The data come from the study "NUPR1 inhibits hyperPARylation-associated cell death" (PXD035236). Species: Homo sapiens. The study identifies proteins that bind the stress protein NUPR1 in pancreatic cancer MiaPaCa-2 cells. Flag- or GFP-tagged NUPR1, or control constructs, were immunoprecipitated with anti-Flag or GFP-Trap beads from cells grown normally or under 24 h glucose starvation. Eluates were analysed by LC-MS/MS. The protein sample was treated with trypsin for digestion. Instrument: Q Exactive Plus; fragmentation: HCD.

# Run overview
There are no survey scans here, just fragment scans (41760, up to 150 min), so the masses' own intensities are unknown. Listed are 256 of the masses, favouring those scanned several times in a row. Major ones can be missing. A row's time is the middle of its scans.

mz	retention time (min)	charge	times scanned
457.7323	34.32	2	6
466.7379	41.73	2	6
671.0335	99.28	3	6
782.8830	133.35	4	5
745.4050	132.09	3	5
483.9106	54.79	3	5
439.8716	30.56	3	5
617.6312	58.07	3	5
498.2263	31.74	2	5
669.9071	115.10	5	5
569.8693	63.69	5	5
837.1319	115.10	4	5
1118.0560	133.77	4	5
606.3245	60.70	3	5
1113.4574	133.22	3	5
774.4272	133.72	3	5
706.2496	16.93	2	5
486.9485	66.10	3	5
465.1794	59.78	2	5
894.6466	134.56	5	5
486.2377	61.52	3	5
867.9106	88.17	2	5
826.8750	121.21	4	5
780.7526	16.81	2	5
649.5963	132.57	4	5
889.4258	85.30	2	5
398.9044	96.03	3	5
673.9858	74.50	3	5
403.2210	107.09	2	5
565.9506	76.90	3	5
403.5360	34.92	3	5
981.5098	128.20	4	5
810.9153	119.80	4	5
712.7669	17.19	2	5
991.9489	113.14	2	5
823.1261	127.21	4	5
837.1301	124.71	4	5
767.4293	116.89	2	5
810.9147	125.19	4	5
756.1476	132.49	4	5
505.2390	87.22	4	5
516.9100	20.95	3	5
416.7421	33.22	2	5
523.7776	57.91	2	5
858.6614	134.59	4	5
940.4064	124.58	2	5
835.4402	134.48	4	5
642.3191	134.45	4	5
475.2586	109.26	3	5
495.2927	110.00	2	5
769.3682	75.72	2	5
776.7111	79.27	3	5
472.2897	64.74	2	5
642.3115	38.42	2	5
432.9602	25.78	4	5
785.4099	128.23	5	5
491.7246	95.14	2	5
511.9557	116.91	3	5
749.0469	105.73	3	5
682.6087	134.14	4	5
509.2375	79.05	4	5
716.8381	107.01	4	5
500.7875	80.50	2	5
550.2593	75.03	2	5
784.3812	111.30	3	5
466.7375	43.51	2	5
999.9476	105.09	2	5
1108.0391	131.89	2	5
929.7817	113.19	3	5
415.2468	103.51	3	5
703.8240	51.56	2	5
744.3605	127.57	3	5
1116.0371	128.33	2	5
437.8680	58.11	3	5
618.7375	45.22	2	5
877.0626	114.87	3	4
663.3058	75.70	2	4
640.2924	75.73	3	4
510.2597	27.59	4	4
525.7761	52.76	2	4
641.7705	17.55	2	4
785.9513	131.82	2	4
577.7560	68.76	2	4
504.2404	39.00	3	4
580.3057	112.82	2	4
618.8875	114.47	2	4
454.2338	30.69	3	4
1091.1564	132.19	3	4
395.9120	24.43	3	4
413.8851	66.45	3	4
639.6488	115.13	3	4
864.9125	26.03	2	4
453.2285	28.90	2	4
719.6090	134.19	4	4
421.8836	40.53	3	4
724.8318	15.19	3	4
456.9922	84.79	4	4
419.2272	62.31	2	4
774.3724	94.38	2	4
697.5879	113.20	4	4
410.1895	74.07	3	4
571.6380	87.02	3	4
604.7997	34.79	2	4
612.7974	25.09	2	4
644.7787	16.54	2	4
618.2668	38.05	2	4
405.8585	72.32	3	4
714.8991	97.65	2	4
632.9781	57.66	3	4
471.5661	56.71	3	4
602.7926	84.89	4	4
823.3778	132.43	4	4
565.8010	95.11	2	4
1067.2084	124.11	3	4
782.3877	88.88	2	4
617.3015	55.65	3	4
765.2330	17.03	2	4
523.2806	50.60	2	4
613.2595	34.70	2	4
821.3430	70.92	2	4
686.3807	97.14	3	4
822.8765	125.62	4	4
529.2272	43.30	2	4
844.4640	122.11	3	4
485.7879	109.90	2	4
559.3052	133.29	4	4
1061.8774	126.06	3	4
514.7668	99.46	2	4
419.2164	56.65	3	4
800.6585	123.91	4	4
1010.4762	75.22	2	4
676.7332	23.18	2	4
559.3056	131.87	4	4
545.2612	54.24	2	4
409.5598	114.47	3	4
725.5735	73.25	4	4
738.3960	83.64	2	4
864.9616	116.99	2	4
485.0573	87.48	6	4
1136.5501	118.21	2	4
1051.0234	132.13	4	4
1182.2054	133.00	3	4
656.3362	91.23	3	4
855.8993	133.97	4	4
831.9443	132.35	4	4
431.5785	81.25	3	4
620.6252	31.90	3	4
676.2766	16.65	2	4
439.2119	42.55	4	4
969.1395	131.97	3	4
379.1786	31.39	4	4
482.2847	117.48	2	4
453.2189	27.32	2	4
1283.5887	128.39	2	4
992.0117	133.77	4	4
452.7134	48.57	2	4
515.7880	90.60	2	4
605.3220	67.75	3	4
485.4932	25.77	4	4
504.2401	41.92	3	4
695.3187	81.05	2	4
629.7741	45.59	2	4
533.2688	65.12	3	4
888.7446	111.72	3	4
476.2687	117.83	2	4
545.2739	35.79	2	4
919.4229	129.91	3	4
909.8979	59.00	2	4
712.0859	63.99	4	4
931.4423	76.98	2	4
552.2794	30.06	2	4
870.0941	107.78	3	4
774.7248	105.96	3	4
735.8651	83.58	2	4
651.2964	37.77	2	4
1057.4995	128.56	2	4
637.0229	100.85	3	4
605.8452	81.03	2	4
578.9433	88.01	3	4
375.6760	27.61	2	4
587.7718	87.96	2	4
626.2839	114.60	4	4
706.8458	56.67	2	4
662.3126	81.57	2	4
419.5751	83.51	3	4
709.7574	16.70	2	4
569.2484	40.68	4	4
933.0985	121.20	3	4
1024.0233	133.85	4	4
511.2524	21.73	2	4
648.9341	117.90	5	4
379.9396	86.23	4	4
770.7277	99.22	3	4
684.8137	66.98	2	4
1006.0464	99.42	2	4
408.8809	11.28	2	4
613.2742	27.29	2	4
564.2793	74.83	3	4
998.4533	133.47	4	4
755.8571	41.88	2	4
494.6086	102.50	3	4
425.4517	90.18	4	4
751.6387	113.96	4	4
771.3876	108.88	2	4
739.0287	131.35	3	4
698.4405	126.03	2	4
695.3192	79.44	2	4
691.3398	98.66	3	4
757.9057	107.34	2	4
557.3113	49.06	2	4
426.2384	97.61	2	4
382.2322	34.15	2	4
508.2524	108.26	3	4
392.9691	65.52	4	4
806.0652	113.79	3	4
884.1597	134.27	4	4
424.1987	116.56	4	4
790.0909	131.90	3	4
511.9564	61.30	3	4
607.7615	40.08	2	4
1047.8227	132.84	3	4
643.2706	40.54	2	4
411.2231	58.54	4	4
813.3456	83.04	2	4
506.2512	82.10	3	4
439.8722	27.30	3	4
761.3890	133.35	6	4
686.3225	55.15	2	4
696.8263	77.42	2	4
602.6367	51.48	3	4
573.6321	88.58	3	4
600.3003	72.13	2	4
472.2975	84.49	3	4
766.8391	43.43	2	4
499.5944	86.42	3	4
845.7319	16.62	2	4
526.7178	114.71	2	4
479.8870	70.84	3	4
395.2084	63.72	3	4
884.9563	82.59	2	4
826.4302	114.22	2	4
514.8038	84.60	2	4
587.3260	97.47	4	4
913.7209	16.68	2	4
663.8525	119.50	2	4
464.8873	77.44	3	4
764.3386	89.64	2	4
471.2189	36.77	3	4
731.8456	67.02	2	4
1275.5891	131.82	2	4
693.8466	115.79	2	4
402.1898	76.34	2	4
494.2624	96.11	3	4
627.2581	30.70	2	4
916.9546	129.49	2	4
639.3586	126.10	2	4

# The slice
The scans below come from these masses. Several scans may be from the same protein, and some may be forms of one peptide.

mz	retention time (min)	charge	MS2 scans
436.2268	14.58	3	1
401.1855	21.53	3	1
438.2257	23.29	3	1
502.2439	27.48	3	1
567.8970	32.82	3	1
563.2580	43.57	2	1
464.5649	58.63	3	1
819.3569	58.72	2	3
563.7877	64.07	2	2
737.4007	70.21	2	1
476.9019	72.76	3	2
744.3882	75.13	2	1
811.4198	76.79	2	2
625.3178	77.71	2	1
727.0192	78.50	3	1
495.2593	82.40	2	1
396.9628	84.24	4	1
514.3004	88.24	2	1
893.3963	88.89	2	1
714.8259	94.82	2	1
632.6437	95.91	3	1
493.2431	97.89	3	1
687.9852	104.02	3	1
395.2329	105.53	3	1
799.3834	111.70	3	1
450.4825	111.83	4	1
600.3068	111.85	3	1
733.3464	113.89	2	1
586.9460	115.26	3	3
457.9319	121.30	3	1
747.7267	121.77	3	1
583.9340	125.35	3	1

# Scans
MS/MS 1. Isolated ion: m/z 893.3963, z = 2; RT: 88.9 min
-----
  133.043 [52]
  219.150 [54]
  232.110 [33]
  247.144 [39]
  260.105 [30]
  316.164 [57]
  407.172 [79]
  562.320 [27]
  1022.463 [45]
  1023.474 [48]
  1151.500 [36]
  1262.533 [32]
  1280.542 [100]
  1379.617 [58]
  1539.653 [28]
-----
Matches:
  VFC[+57.0215]VEEEDSESSLQK | 90%
From: Ribosomal RNA processing protein 1 homolog B (RRP1B, Q14684)
Matched peaks: 133.043 = immonium C(cam); 219.150 = a2; 232.110 = int. C[+57.0215]V-CO; 247.144 = b2; 260.105 = int. C[+57.0215]V; 407.172 = b3; 562.320 = y5; 1022.463 = y9; 1023.474 = y9 iso1; 1151.500 = y10; 1262.533 = y11-H2O; 1280.542 = y11; 1379.617 = y12; 1539.653 = y13

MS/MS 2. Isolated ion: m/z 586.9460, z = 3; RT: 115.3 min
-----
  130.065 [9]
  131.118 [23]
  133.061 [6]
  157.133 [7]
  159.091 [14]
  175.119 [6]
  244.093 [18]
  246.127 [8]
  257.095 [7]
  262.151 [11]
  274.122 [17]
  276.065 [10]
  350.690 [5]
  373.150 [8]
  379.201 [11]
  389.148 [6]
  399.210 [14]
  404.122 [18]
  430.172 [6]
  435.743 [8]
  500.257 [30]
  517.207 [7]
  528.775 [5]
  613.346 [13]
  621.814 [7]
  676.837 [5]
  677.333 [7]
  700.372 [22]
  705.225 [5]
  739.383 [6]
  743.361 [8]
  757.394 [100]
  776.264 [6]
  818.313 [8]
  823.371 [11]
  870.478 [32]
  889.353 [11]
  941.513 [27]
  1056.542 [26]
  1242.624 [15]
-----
Matches:
  IC[+57.0215]DQWDALGSLTHSR | 99%
From: Alpha-actinin-4 (ACTN4, O43707)
Matched peaks: 159.091 = immonium W; 175.119 = y1; 244.093 = int. DQ; 246.127 = a2; 262.151 = y2; 274.122 = b2; 276.065 = int. C[+57.0215]D; 350.690 = y6++; 373.150 = int. WDA; 379.201 = y7++; 389.148 = b3; 399.210 = y3; 404.122 = int. C[+57.0215]DQ; 430.172 = int. DQW; 435.743 = y8++; 500.257 = y4; 517.207 = b4; 528.775 = y10++; 613.346 = y5; 621.814 = y11++; 676.837 = y12-H2O++; 677.333 = y12-NH3++; 700.372 = y6; 739.383 = y7-H2O; 743.361 = y13++; 757.394 = y7; 818.313 = b6; 823.371 = y14++; 870.478 = y8; 889.353 = b7; 941.513 = y9; 1056.542 = y10; 1242.624 = y11

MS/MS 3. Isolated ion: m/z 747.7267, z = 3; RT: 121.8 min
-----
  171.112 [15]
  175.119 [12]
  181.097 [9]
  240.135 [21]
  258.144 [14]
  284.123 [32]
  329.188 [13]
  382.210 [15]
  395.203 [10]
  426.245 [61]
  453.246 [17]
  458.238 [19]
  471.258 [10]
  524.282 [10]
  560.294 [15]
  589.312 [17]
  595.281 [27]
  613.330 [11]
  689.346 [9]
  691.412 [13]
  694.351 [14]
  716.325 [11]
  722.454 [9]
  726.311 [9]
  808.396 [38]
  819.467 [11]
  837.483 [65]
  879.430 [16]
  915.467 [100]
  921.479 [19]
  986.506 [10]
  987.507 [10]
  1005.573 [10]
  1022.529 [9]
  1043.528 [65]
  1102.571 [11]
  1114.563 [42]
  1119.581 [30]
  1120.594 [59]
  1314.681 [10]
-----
Matches:
  GTVAAAAAAATASIAGAPTQYPPGR | 99%
From: Small nuclear ribonucleoprotein-associated proteins B and B' (SNRPB, P14678)
Matched peaks: 171.112 = int. VA; 175.119 = y1; 240.135 = b3-H2O; 258.144 = b3; 382.210 = b5-H2O; 426.245 = y4; 453.246 = b6-H2O; 458.238 = y8++; 471.258 = b6; 524.282 = b7-H2O; 589.312 = y5; 613.330 = b8; 915.467 = y8; 921.479 = y20++; 986.506 = y9; 987.507 = y9 iso1; 1043.528 = y10; 1114.563 = y11; 1314.681 = y13

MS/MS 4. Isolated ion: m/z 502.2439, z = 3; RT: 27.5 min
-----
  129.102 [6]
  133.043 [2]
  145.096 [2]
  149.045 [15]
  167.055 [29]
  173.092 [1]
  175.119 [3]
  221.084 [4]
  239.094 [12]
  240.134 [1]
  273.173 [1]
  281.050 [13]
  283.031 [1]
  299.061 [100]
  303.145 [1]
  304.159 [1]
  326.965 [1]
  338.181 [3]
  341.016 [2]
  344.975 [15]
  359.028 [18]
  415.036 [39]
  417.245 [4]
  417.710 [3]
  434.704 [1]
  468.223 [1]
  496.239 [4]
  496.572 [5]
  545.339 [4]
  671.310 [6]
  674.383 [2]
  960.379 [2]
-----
Matches:
  QRAEADC[+57.0215]EKLER | 90%
From: Rac GTPase-activating protein 1 (RACGAP1, Q9H0H5)
Matched peaks: 133.043 = immonium C(cam); 175.119 = y1; 273.173 = y4++; 304.159 = y2; 417.245 = y3; 417.710 = y6++; 468.223 = b4-NH3; 496.239 = precursor-H2O+++; 496.572 = precursor-NH3+++; 545.339 = y4; 671.310 = b6; 674.383 = y5; 960.379 = b8

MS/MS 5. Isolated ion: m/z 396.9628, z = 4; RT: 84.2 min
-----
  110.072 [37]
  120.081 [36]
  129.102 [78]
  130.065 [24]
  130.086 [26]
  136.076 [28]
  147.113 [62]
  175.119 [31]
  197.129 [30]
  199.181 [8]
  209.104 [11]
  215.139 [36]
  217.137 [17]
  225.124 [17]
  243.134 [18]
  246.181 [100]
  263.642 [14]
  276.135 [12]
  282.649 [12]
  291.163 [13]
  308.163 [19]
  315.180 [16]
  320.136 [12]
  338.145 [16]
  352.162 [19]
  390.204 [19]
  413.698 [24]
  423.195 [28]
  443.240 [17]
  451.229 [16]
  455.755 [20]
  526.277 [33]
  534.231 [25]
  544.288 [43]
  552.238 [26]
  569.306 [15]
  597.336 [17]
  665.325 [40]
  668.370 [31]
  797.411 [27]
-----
Matches:
  KWQTMIEAHVDVK | 90%
From: Small ribosomal subunit protein eS1 (RPS3A, P61247)
Matched peaks: 110.072 = immonium H; 129.102 = y1-H2O; 130.086 = y1-NH3; 147.113 = y1; 209.104 = int. AH; 215.139 = int. IE-CO; 225.124 = int. IE-H2O; 243.134 = int. IE; 246.181 = y2; 263.642 = b4-H2O++; 315.180 = b2; 320.136 = int. EAH-H2O; 338.145 = int. EAH; 352.162 = int. HVD; 390.204 = y7-H2O++; 443.240 = b3; 451.229 = int. IEAH; 455.755 = y8++; 526.277 = b4-H2O; 544.288 = b4; 597.336 = y5; 668.370 = y6; 797.411 = y7

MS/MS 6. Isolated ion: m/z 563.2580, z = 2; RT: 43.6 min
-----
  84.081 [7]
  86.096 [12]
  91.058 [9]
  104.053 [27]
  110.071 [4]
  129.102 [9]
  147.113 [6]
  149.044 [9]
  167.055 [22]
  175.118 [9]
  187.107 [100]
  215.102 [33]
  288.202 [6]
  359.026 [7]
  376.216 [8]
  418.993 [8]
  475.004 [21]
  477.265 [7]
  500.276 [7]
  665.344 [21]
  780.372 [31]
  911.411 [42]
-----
Matches:
  DVMDSTTTQK | 99%
From: Pre-mRNA-processing-splicing factor 8 (PRPF8, Q6P2Q9)
Matched peaks: 84.081 = immonium K-NH3; 104.053 = immonium M; 129.102 = y1-H2O; 147.113 = y1; 187.107 = a2; 215.102 = b2; 376.216 = y3; 477.265 = y4; 665.344 = y6; 780.372 = y7; 911.411 = y8

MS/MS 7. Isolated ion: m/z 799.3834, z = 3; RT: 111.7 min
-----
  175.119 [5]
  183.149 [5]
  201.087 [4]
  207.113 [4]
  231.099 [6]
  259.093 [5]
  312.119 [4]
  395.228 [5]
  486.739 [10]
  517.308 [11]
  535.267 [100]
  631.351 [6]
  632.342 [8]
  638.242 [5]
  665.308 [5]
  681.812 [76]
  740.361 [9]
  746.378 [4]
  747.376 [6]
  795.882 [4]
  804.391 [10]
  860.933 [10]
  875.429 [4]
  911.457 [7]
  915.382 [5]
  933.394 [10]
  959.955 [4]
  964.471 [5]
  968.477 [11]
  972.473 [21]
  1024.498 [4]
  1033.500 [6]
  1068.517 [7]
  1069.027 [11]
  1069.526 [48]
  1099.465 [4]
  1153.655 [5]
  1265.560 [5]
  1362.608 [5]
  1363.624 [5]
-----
Matches:
  ALQNC[+57.0215]C[+57.0215]SVPSPLPPEDAGTGGLR | 90%
From: Phostensin (PPP1R18, Q6NYC8)
Matched peaks: 175.119 = y1; 395.228 = int. PSPL; 486.739 = y10++; 535.267 = y11++; 631.351 = y7; 746.378 = y8; 875.429 = y9; 915.382 = b8-H2O; 933.394 = b8; 972.473 = y10; 1069.526 = y11; 1099.465 = b10-H2O

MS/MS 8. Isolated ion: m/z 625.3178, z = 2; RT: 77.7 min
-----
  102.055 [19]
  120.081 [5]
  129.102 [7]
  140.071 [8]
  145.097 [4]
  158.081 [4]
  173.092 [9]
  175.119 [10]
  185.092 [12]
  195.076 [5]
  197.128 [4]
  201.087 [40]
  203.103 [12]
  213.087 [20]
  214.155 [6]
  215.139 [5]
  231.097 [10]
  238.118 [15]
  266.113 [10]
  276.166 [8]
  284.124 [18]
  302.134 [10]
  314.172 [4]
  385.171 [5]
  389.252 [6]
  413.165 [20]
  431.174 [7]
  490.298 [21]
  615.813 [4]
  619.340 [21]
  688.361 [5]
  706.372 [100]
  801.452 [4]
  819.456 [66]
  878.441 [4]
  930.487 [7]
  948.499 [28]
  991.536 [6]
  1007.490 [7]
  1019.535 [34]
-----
Matches:
  ETAELSETLTR | 99%
From: Phostensin (PPP1R18, Q6NYC8)
Matched peaks: 102.055 = a1; 145.097 = int. TA-CO; 173.092 = int. TA; 175.119 = y1; 197.128 = int. TL-H2O; 201.087 = int. AE; 203.103 = a2; 213.087 = b2-H2O; 215.139 = int. TL; 231.097 = b2; 276.166 = y2; 284.124 = b3-H2O; 302.134 = b3; 314.172 = int. AEL; 389.252 = y3; 413.165 = b4-H2O; 431.174 = b4; 490.298 = y4; 619.340 = y5; 688.361 = y6-H2O; 706.372 = y6; 801.452 = y7-H2O; 819.456 = y7; 930.487 = y8-H2O; 948.499 = y8; 1019.535 = y9

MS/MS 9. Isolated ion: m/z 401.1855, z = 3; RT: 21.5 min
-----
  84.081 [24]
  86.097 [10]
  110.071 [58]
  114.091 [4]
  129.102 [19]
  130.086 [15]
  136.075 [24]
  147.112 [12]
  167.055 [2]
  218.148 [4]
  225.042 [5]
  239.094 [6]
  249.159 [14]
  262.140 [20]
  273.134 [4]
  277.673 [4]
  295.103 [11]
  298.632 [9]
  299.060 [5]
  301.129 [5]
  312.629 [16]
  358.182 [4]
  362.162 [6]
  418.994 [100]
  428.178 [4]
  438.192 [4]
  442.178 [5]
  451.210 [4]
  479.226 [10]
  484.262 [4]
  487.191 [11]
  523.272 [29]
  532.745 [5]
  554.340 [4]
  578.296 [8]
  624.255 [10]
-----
Matches:
  HYGEHVC[+57.0215]TAK | 99%
From: Myb-binding protein 1A (MYBBP1A, Q9BQG0)
Matched peaks: 84.081 = immonium K-NH3; 110.071 = immonium H; 129.102 = y1-H2O; 130.086 = y1-NH3; 136.075 = immonium Y; 147.112 = y1; 218.148 = y2; 273.134 = a2; 301.129 = b2; 312.629 = b5++; 358.182 = y6++; 362.162 = b6++; 442.178 = b7++; 451.210 = y8++; 479.226 = y4; 487.191 = b4; 532.745 = y9++; 578.296 = y5; 624.255 = b5

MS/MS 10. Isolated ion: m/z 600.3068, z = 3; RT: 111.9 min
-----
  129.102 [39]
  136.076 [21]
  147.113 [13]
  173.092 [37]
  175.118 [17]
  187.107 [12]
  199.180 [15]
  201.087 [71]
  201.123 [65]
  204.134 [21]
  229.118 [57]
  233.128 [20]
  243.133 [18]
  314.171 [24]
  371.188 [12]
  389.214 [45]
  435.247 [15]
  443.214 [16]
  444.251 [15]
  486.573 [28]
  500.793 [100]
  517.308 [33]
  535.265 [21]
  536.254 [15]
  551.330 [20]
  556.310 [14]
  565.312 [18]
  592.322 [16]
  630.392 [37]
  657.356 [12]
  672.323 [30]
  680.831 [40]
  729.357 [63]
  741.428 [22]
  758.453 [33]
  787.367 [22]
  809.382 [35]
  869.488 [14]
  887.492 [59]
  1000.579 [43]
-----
Matches:
  DLLPYGFAIHHAGMTR | 90%
From: U5 small nuclear ribonucleoprotein 200 kDa helicase (SNRNP200, O75643)
Matched peaks: 136.076 = immonium Y; 175.118 = y1; 201.123 = a2; 229.118 = b2; 389.214 = int. GFAI; 486.573 = y13+++; 535.265 = y5; 672.323 = y6; 680.831 = y12++; 729.357 = y13++; 809.382 = y7

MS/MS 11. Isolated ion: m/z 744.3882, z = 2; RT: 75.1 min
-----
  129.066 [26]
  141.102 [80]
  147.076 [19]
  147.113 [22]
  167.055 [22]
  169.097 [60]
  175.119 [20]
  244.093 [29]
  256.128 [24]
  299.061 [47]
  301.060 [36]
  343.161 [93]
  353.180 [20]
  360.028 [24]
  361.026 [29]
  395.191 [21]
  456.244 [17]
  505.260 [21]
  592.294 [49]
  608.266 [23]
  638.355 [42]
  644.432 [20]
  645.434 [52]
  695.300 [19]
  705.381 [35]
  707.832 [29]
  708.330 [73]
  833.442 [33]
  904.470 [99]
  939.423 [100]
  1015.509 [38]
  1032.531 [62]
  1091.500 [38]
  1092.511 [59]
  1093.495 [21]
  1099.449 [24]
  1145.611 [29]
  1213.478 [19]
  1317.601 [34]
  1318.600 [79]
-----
Matches:
  VDQLQAQLSTQEK | 99%
From: Calcium-binding and coiled-coil domain-containing protein 2 (CALCOCO2, Q13137)
Matched peaks: 147.113 = y1; 343.161 = b3; 456.244 = b4; 505.260 = y4; 592.294 = y5; 705.381 = y6; 833.442 = y7; 904.470 = y8; 1015.509 = y9-NH3; 1032.531 = y9; 1145.611 = y10

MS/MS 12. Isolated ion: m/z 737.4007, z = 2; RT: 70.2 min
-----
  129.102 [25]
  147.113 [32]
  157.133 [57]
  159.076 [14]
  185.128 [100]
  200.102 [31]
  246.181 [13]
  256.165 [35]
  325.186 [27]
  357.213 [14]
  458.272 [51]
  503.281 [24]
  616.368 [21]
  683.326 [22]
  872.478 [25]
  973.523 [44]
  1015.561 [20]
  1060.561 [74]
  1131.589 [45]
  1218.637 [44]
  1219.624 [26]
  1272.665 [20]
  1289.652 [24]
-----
Matches:
  LAASASTQQLQEVK | 99%
From: Kinesin-like protein KIF20A (KIF20A, O95235)
Matched peaks: 129.102 = y1-H2O; 147.113 = y1; 157.133 = a2; 159.076 = int. AS; 185.128 = b2; 246.181 = y2; 256.165 = b3; 325.186 = b4-H2O; 357.213 = y3-H2O; 503.281 = y4; 616.368 = y5; 872.478 = y7; 973.523 = y8; 1060.561 = y9; 1131.589 = y10; 1218.637 = y11; 1289.652 = y12

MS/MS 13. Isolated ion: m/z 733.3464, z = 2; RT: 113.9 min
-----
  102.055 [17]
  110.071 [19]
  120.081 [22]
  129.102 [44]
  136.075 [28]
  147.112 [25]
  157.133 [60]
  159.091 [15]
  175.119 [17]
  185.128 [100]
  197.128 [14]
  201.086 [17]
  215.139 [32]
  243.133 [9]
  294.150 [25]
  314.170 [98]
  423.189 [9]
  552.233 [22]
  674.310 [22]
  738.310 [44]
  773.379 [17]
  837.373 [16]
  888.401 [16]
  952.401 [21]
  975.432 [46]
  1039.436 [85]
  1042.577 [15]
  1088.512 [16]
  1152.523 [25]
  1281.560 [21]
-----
Matches:
  LAEISDVWEEM[+15.9949]K | 99%
From: Spectrin beta chain, non-erythrocytic 1 (SPTBN1, Q01082)
Matched peaks: 102.055 = immonium E; 129.102 = y1-H2O; 147.112 = y1; 157.133 = a2; 159.091 = immonium W; 185.128 = b2; 201.086 = int. AE; 215.139 = int. EI-CO; 243.133 = int. EI; 294.150 = y2; 314.170 = b3; 423.189 = y3; 552.233 = y4; 674.310 = y5-CH4SO; 738.310 = y5; 773.379 = y6-CH4SO; 837.373 = y6; 888.401 = y7-CH4SO; 952.401 = y7; 975.432 = y8-CH4SO; 1039.436 = y8; 1152.523 = y9; 1281.560 = y10

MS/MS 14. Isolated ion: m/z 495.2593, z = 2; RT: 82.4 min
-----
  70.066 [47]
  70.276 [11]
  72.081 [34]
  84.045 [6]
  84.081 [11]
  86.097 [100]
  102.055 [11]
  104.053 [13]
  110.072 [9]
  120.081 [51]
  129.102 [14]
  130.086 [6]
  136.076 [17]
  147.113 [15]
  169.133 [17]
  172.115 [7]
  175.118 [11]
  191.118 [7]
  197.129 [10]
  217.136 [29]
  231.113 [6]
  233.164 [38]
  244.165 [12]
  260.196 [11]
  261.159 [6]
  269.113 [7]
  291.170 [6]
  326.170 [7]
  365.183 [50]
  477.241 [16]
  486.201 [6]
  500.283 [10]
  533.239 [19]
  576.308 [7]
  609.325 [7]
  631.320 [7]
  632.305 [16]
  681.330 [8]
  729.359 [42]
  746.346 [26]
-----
Matches:
  LFPVEC[+57.0215]PK | 99%
From: Peptidylprolyl isomerase domain and WD repeat-containing protein 1 (PPWD1, Q96BP3)
Matched peaks: 70.066 = immonium P; 72.081 = immonium V; 84.045 = immonium E-H2O; 84.081 = immonium K-NH3; 86.097 = immonium L/I; 102.055 = immonium E; 120.081 = immonium F; 129.102 = y1-H2O; 130.086 = y1-NH3; 147.113 = y1; 169.133 = int. PV-CO; 197.129 = int. PV; 233.164 = a2; 244.165 = y2; 261.159 = b2; 326.170 = int. PVE; 365.183 = y6++; 486.201 = int. PVEC[+57.0215]; 533.239 = y4; 632.305 = y5; 729.359 = y6; 746.346 = b6

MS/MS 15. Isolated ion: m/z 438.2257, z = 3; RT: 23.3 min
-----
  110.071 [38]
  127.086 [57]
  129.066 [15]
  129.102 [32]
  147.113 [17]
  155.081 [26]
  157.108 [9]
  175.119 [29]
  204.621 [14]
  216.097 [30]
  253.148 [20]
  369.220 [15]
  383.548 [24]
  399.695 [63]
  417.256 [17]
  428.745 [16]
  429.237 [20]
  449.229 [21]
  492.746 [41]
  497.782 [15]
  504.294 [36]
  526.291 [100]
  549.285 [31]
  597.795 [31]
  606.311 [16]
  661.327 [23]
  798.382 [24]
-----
Matches:
  TNLSVHEDKNR | 99%
From: Kinesin-1 heavy chain (KIF5B, P33176) (or a close relative)
Matched peaks: 110.071 = immonium H; 157.108 = y1-H2O; 175.119 = y1; 216.097 = b2; 399.695 = y6++; 417.256 = y3; 449.229 = y7++; 492.746 = y8++; 549.285 = y9++; 597.795 = y10-NH3++; 606.311 = y10++; 661.327 = y5; 798.382 = y6

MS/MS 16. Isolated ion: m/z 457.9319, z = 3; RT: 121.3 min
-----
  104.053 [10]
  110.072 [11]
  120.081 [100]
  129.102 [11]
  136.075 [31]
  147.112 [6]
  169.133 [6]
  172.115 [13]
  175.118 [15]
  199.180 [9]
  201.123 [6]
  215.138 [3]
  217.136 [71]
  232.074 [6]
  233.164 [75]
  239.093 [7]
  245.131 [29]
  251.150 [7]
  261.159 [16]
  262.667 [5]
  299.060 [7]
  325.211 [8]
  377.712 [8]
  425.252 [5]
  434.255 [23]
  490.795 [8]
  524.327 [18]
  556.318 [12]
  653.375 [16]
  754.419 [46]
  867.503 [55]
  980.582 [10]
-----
Matches:
  FIMILTEHLVR | 99%
From: Nuclear cap-binding protein subunit 1 (NCBP1, Q09161)
Matched peaks: 104.053 = immonium M; 110.072 = immonium H; 120.081 = immonium F; 175.118 = y1; 215.138 = int. LT; 217.136 = int. IM-CO; 233.164 = a2; 245.131 = int. IM; 251.150 = int. HL; 261.159 = b2; 262.667 = y4++; 377.712 = y6++; 425.252 = y7-H2O++; 434.255 = y7++; 490.795 = y8++; 524.327 = y4; 556.318 = y9++; 653.375 = y5; 754.419 = y6; 867.503 = y7; 980.582 = y8

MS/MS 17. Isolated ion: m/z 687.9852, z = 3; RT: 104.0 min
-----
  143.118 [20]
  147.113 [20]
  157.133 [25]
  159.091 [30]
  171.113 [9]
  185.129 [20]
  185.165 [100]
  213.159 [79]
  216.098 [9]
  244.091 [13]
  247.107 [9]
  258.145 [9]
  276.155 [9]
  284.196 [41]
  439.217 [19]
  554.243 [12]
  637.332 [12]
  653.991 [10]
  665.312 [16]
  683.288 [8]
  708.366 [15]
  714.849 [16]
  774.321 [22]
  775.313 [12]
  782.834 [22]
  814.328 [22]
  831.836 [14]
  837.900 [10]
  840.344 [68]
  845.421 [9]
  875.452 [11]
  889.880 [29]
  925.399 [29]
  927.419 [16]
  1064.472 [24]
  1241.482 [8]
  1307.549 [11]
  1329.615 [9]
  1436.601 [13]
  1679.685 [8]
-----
Matches:
  VLAVN[+0.9840]QENEHLMEDYEK | 98%
From: Alpha-actinin-4 (ACTN4, O43707)
Matched peaks: 143.118 = int. AV-CO; 147.113 = y1; 157.133 = int. LA-CO; 171.113 = int. AV; 185.129 = int. LA; 185.165 = a2; 213.159 = b2; 216.098 = int. N[+0.9840]Q-CO; 244.091 = int. N[+0.9840]Q; 258.145 = y2-H2O; 276.155 = y2; 284.196 = b3; 439.217 = y3; 554.243 = y4; 683.288 = y5; 774.321 = y12-NH3++; 782.834 = y12++; 814.328 = y6; 831.836 = y13-NH3++; 840.344 = y13++; 889.880 = y14++; 925.399 = y15++; 927.419 = y7; 1064.472 = y8; 1307.549 = y10; 1436.601 = y11; 1679.685 = y13

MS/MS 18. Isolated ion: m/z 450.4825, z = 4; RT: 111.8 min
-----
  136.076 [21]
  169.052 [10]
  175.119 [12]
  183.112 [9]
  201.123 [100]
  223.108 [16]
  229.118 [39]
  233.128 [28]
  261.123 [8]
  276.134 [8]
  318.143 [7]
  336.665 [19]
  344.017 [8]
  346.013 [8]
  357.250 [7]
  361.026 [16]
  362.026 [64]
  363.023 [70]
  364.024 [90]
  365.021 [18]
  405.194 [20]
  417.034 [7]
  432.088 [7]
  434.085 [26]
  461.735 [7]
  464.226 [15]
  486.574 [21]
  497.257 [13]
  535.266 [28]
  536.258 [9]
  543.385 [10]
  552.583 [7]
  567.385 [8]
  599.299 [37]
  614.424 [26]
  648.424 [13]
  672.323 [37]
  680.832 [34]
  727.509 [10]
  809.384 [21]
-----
The same neutral mass as scan 10, at another charge and at about the same time. The peaks in common include that scan's b2, y1, y5, y6, y7, y12++ and y13+++.
Matches:
  DLLPYGFAIHHAGMTR | 99%
From: U5 small nuclear ribonucleoprotein 200 kDa helicase (SNRNP200, O75643)
Matched peaks: 136.076 = immonium Y; 175.119 = y1; 201.123 = a2; 229.118 = b2; 233.128 = int. PY-CO; 261.123 = int. PY; 276.134 = int. GFA; 318.143 = int. PYG; 336.665 = y6++; 405.194 = y7++; 461.735 = y8++; 464.226 = y4; 486.574 = y13+++; 497.257 = y9++; 535.266 = y5; 599.299 = y11++; 672.323 = y6; 680.832 = y12++; 809.384 = y7

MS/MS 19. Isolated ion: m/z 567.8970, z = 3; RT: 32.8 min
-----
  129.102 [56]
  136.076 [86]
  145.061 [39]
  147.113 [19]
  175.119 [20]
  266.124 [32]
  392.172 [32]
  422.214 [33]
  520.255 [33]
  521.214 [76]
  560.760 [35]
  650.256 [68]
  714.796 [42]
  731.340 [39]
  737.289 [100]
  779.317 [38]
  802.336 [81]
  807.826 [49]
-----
Matches:
  SGEERQDYSEEC[+57.0215]GR | 99%
From: Phostensin (PPP1R18, Q6NYC8)
Matched peaks: 136.076 = immonium Y; 145.061 = b2; 175.119 = y1; 392.172 = y3; 521.214 = y4; 650.256 = y5; 714.796 = y11++; 737.289 = y6; 779.317 = y12++; 802.336 = b7; 807.826 = y13++

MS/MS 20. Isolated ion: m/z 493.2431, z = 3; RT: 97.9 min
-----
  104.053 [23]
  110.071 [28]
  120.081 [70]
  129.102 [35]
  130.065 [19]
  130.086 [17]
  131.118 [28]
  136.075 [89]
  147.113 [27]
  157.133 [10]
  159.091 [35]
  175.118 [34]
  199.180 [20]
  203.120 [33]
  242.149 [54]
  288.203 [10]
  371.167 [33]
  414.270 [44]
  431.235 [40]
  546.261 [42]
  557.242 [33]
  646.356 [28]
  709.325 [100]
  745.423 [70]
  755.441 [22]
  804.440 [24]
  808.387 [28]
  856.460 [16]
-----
Matches:
  NQQWLVYDQQR | 99%
From: Centrosomal protein of 55 kDa (CEP55, Q53EZ4)
Matched peaks: 136.075 = immonium Y; 159.091 = immonium W; 175.118 = y1; 371.167 = b3; 431.235 = y3; 546.261 = y4; 557.242 = b4; 709.325 = y5; 808.387 = y6

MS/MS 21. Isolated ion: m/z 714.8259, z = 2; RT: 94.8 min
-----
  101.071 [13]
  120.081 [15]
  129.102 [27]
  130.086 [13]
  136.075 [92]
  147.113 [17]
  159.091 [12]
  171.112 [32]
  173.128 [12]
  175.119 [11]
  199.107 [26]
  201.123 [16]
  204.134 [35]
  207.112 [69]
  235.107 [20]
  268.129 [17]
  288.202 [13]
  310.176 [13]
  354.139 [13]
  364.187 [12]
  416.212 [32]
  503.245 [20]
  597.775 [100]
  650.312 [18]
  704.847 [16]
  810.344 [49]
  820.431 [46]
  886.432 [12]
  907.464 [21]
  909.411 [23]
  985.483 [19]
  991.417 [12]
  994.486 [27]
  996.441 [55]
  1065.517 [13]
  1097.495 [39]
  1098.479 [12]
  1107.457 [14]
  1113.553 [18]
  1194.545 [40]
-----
Matches:
  AYPTSVC[+57.0215]FSPDGK | 99%
From: Peptidylprolyl isomerase domain and WD repeat-containing protein 1 (PPWD1, Q96BP3)
Matched peaks: 120.081 = immonium F; 129.102 = y1-H2O; 130.086 = y1-NH3; 136.075 = immonium Y; 147.113 = y1; 171.112 = int. PT-CO; 199.107 = int. PT; 204.134 = y2; 207.112 = a2; 235.107 = b2; 416.212 = y4; 503.245 = y5; 597.775 = y11++; 650.312 = y6; 810.344 = y7; 909.411 = y8; 996.441 = y9; 1097.495 = y10; 1194.545 = y11

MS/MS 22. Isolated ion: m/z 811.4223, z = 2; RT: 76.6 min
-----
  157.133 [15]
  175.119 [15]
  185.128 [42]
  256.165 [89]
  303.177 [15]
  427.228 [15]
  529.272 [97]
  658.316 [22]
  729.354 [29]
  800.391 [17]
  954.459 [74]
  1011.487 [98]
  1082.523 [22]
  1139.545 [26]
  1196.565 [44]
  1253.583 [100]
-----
Matches:
  LAALGGGAGPGAAEPEQR | 90%
From: Taperin (TPRN, Q4KMQ1)
Matched peaks: 157.133 = a2; 175.119 = y1; 185.128 = b2; 256.165 = b3; 303.177 = y2; 529.272 = y4; 658.316 = y5; 729.354 = y6; 800.391 = y7; 954.459 = y9; 1011.487 = y10; 1082.523 = y11; 1139.545 = y12; 1196.565 = y13; 1253.583 = y14

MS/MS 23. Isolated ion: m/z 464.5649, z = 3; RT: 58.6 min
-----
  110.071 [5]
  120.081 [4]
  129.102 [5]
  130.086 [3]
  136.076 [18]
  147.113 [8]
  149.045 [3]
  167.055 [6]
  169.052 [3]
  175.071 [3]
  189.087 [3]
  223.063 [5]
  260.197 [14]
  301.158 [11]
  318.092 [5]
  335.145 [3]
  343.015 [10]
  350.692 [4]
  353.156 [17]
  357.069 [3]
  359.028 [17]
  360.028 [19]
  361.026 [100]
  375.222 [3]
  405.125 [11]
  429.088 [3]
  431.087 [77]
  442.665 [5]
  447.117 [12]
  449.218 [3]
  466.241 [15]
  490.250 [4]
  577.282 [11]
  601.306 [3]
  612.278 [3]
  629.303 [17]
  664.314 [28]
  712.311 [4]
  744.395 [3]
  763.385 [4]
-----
Matches:
  TNHIYVSSDDIK | 99%
From: Pre-mRNA-processing-splicing factor 8 (PRPF8, Q6P2Q9)
Matched peaks: 110.071 = immonium H; 129.102 = y1-H2O; 130.086 = y1-NH3; 136.076 = immonium Y; 147.113 = y1; 260.197 = y2; 318.092 = int. SDD; 335.145 = b3-H2O; 353.156 = b3; 375.222 = y3; 405.125 = int. SSDD; 449.218 = b4-NH3; 466.241 = b4; 490.250 = y4; 577.282 = y5; 601.306 = a5; 612.278 = b5-NH3; 629.303 = b5; 664.314 = y6; 763.385 = y7

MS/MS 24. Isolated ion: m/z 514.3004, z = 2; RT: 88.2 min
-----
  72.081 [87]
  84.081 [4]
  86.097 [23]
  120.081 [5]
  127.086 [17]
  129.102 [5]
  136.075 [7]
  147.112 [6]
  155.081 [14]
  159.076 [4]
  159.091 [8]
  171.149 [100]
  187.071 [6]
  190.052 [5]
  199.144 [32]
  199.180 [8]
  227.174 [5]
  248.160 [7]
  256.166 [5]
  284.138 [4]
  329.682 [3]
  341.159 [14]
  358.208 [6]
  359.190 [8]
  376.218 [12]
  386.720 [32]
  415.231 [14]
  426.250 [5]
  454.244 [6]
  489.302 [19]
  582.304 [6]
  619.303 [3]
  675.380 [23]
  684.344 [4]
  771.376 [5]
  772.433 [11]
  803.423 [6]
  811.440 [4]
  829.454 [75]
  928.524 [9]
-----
Matches:
  VVGPWIQTK | 99%
From: Alpha-actinin-4 (ACTN4, O43707)
Matched peaks: 72.081 = immonium V; 84.081 = immonium K-NH3; 86.097 = immonium L/I; 127.086 = int. GP-CO; 129.102 = y1-H2O; 147.112 = y1; 155.081 = int. GP; 159.091 = immonium W; 171.149 = a2; 199.144 = b2; 248.160 = y2; 256.166 = b3; 284.138 = int. PW; 329.682 = y5-NH3++; 341.159 = int. GPW; 358.208 = y3-H2O; 359.190 = y3-NH3; 376.218 = y3; 386.720 = y6++; 415.231 = y7++; 454.244 = int. GPWI; 489.302 = y4; 675.380 = y5; 772.433 = y6; 811.440 = y7-H2O; 829.454 = y7; 928.524 = y8

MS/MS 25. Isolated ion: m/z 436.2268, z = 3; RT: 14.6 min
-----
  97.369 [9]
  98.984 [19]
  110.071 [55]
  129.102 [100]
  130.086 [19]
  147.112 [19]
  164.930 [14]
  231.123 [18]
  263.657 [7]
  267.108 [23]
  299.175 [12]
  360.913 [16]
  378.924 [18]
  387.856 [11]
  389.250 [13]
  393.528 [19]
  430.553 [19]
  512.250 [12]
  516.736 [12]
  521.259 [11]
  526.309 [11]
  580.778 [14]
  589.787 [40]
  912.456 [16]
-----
Matches:
  KHEWEAHNKK | 99%
From: Spectrin beta chain, non-erythrocytic 1 (SPTBN1, Q01082)
Matched peaks: 110.071 = immonium H; 129.102 = y1-H2O; 130.086 = y1-NH3; 147.112 = y1; 263.657 = y4++; 267.108 = int. HE; 299.175 = y5++; 389.250 = y3; 393.528 = y9+++; 430.553 = precursor-NH3+++; 512.250 = y8-H2O++; 516.736 = b8++; 521.259 = y8++; 526.309 = y4; 580.778 = b9++; 589.787 = y9++; 912.456 = y7

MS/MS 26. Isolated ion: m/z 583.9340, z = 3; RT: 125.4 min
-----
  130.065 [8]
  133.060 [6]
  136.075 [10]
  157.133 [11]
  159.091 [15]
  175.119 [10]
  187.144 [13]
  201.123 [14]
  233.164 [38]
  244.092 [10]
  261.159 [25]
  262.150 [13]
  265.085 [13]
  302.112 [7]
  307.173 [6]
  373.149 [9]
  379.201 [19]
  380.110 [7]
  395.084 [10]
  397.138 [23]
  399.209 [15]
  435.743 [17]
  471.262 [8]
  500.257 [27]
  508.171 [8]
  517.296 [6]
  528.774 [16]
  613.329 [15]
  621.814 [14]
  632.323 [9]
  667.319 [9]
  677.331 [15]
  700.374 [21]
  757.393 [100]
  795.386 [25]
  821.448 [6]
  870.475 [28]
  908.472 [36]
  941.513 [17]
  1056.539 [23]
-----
Relative to scan 2, the neutral mass is about 9.04 Da lighter. Shared peaks include that scan's y7, y7++, y8, y8++, y9, y10, y10++ and y11++. Shifted by that mass: scan 2's b2 to 265.085, b3 to 380.110, b4 to 508.171.
Matches:
  IC[+47.9847]DQWDALGSLTHSR | 90%
From: Alpha-actinin-4 (ACTN4, O43707)
Matched peaks: 159.091 = immonium W; 175.119 = y1; 201.123 = int. SL; 244.092 = int. DQ; 262.150 = y2; 265.085 = b2; 302.112 = int. WD; 307.173 = y5++; 373.149 = int. WDA; 379.201 = y7++; 380.110 = b3; 395.084 = int. C[+47.9847]DQ; 399.209 = y3; 435.743 = y8++; 471.262 = y9++; 500.257 = y4; 508.171 = b4; 528.774 = y10++; 621.814 = y11++; 677.331 = y12-NH3++; 700.374 = y6; 757.393 = y7; 870.475 = y8; 941.513 = y9; 1056.539 = y10

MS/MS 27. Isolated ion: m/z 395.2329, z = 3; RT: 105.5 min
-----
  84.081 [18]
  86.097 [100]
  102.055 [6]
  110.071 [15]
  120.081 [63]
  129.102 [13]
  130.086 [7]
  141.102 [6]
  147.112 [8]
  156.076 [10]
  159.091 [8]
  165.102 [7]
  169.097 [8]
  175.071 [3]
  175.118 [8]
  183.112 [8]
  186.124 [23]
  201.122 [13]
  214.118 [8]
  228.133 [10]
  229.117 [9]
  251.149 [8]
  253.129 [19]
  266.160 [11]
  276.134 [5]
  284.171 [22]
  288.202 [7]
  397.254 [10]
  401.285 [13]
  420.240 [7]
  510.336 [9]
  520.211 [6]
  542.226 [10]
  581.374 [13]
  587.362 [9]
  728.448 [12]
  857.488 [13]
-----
Matches:
  LNVEFALIHK | 99%
From: Ribose-phosphate pyrophosphokinase 2 (PRPS2, P11908)
Matched peaks: 84.081 = immonium K-NH3; 86.097 = immonium L/I; 102.055 = immonium E; 110.071 = immonium H; 120.081 = immonium F; 129.102 = y1-H2O; 130.086 = y1-NH3; 147.112 = y1; 186.124 = int. NV-CO; 201.122 = int. VE-CO; 214.118 = int. NV; 228.133 = b2; 229.117 = int. VE; 251.149 = int. IH; 266.160 = y2-H2O; 284.171 = y2; 397.254 = y3; 420.240 = y7-H2O++; 510.336 = y4; 581.374 = y5; 728.448 = y6; 857.488 = y7

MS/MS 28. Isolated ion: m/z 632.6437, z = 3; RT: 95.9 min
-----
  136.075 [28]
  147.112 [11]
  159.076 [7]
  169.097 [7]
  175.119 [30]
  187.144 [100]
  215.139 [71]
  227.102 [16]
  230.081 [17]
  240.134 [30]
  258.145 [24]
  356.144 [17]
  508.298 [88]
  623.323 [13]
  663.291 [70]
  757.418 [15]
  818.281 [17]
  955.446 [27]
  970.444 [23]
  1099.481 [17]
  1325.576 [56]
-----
Matches:
  TLVSAVPEESEMDPHVR | 90%
From: Dedicator of cytokinesis protein 7 (DOCK7, Q96N67)
Matched peaks: 159.076 = int. SA; 175.119 = y1; 187.144 = a2; 215.139 = b2; 227.102 = int. PE; 240.134 = int. VSA-H2O; 258.145 = int. VSA; 356.144 = int. PEE; 508.298 = y4; 623.323 = y5; 663.291 = y11++; 970.444 = y8; 1099.481 = y9; 1325.576 = y11

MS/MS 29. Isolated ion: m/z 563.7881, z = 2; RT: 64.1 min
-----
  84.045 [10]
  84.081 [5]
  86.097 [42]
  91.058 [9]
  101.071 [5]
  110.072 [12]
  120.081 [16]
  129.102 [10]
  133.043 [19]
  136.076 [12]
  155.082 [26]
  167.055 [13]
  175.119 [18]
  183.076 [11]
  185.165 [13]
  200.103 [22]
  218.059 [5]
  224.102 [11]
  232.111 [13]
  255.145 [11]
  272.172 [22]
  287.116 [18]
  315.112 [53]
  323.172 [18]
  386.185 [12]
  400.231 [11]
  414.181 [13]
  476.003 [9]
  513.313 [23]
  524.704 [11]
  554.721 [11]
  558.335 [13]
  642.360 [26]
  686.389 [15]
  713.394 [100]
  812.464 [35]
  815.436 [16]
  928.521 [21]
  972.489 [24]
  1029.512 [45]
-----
Matches:
  PGC[+57.0215]VAELQPR | 99%
From: Taperin (TPRN, Q4KMQ1)
Matched peaks: 84.045 = immonium E-H2O; 86.097 = immonium L/I; 101.071 = immonium Q; 133.043 = immonium C(cam); 155.082 = b2; 175.119 = y1; 218.059 = int. GC[+57.0215]; 255.145 = y2-NH3; 272.172 = y2; 287.116 = a3; 315.112 = b3; 386.185 = a4; 400.231 = y3; 414.181 = b4; 513.313 = y4; 642.360 = y5; 713.394 = y6; 812.464 = y7; 972.489 = y8; 1029.512 = y9

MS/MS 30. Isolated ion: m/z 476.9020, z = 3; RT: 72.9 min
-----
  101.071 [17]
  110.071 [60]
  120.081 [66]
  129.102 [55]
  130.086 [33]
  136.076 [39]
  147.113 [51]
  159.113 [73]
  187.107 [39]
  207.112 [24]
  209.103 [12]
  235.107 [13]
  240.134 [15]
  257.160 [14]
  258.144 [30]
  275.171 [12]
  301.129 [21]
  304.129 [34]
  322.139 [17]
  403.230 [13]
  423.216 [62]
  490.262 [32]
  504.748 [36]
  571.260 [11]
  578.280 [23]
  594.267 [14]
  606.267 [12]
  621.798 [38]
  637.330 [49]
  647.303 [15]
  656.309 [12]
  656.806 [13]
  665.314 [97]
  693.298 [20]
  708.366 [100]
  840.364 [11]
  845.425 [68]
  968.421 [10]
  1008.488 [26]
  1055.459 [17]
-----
Matches:
  VSSFYHAFSGAQK | 99%
From: Alpha-actinin-4 (ACTN4, O43707) (or a close relative)
Matched peaks: 101.071 = immonium Q; 110.071 = immonium H; 120.081 = immonium F; 129.102 = y1-H2O; 130.086 = y1-NH3; 136.076 = immonium Y; 147.113 = y1; 159.113 = a2; 187.107 = b2; 207.112 = int. SF-CO; 209.103 = int. HA; 235.107 = int. SF; 257.160 = y2-H2O; 258.144 = y2-NH3; 275.171 = y2; 301.129 = int. YH; 304.129 = int. SSF-H2O; 322.139 = int. SSF; 403.230 = y4; 423.216 = y8++; 490.262 = y5; 504.748 = y9++; 578.280 = y10++; 621.798 = y11++; 637.330 = y6; 656.309 = y12-H2O++; 656.806 = y12-NH3++; 665.314 = y12++; 708.366 = y7; 845.425 = y8; 1008.488 = y9

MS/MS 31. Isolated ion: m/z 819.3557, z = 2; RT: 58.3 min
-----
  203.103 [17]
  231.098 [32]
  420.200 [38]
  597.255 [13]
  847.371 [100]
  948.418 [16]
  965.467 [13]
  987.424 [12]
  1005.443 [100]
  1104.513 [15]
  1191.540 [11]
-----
Matches:
  TETDSVGTPQSN[+0.9840]GGMR | 90%
From: Rac GTPase-activating protein 1 (RACGAP1, Q9H0H5)
Matched peaks: 203.103 = a2; 231.098 = b2; 420.200 = y4; 847.371 = y8; 948.418 = y9; 987.424 = y10-H2O; 1005.443 = y10; 1104.513 = y11; 1191.540 = y12

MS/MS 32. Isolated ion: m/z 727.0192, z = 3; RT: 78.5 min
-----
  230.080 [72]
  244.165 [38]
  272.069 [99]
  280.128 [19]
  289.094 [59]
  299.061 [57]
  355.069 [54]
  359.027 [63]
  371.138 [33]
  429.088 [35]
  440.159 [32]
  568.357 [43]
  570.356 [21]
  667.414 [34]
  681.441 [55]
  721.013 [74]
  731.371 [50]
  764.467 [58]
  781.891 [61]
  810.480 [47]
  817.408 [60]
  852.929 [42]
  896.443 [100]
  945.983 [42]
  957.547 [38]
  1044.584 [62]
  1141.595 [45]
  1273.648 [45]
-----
Matches:
  QC[+57.0215]VSAATSTNDSFEIRPAPK | 99%
From: Taperin (TPRN, Q4KMQ1)
Matched peaks: 244.165 = y2; 272.069 = b2-NH3; 289.094 = b2; 371.138 = b3-NH3; 568.357 = y5; 681.441 = y6; 721.013 = precursor-H2O+++; 731.371 = y13++; 781.891 = y14++; 810.480 = y7; 817.408 = y15++; 852.929 = y16++; 896.443 = y17++; 945.983 = y18++; 957.547 = y8; 1044.584 = y9; 1141.595 = y10-H2O; 1273.648 = y11

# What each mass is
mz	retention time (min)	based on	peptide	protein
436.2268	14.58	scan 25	KHEWEAHNKK	SPTBN1
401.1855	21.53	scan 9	HYGEHVC[+57.0215]TAK	MYBBP1A
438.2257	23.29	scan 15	TNLSVHEDKNR	KIF5B (or a close relative)
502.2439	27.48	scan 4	QRAEADC[+57.0215]EKLER	RACGAP1
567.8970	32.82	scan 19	SGEERQDYSEEC[+57.0215]GR	PPP1R18
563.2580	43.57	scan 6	DVMDSTTTQK	PRPF8
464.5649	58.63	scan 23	TNHIYVSSDDIK	PRPF8
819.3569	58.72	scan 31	TETDSVGTPQSN[+0.9840]GGMR	RACGAP1
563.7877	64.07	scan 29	PGC[+57.0215]VAELQPR	TPRN
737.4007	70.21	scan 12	LAASASTQQLQEVK	KIF20A
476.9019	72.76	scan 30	VSSFYHAFSGAQK	ACTN4 (or a close relative)
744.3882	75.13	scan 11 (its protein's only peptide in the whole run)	VDQLQAQLSTQEK	CALCOCO2 (rests on one peptide)
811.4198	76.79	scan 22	LAALGGGAGPGAAEPEQR	TPRN
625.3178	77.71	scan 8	ETAELSETLTR	PPP1R18
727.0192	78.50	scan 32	QC[+57.0215]VSAATSTNDSFEIRPAPK	TPRN
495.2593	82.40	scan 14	LFPVEC[+57.0215]PK	PPWD1
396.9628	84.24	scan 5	KWQTMIEAHVDVK	RPS3A
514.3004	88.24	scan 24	VVGPWIQTK	ACTN4
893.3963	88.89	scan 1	VFC[+57.0215]VEEEDSESSLQK	RRP1B
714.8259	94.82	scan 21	AYPTSVC[+57.0215]FSPDGK	PPWD1
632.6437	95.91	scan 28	TLVSAVPEESEMDPHVR	DOCK7
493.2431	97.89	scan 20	NQQWLVYDQQR	CEP55
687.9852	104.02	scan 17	VLAVN[+0.9840]QENEHLMEDYEK	ACTN4
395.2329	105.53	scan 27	LNVEFALIHK	PRPS2
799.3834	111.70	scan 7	ALQNC[+57.0215]C[+57.0215]SVPSPLPPEDAGTGGLR	PPP1R18
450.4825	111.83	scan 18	DLLPYGFAIHHAGMTR	SNRNP200
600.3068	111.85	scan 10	DLLPYGFAIHHAGMTR	SNRNP200
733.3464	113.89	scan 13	LAEISDVWEEM[+15.9949]K	SPTBN1
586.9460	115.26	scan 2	IC[+57.0215]DQWDALGSLTHSR	ACTN4
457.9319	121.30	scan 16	FIMILTEHLVR	NCBP1
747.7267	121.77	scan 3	GTVAAAAAAATASIAGAPTQYPPGR	SNRPB
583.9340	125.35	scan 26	IC[+47.9847]DQWDALGSLTHSR	ACTN4

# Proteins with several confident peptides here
- Scans 2, 17, 24, 26 and 30: 4 peptides of Alpha-actinin-4 (ACTN4, O43707). These scans cover residues 261-273, 284-300, 498-512 and 660-668 of its 911 residues. 1 of the peptides could also come from a close relative.
- Scans 4 and 31: 2 peptides of Rac GTPase-activating protein 1 (RACGAP1, Q9H0H5). These scans cover residues 87-98 and 270-285 of its 632 residues.
- Scans 6 and 23: 2 peptides of Pre-mRNA-processing-splicing factor 8 (PRPF8, Q6P2Q9). These scans cover residues 1650-1659 and 2087-2098 of its 2335 residues.
- Scans 7, 8 and 19: 3 peptides of Phostensin (PPP1R18, Q6NYC8). These scans cover residues 265-278, 291-301 and 392-414 of its 613 residues.
- Scans 13 and 25: 2 peptides of Spectrin beta chain, non-erythrocytic 1 (SPTBN1, Q01082). These scans cover residues 1037-1048 and 2207-2216 of its 2364 residues.
- Scans 14 and 21: 2 peptides of Peptidylprolyl isomerase domain and WD repeat-containing protein 1 (PPWD1, Q96BP3). These scans cover residues 281-293 and 507-514 of its 646 residues.
- Scans 22, 29 and 32: 3 peptides of Taperin (TPRN, Q4KMQ1). These scans cover residues 30-47, 285-304 and 487-496 of its 711 residues.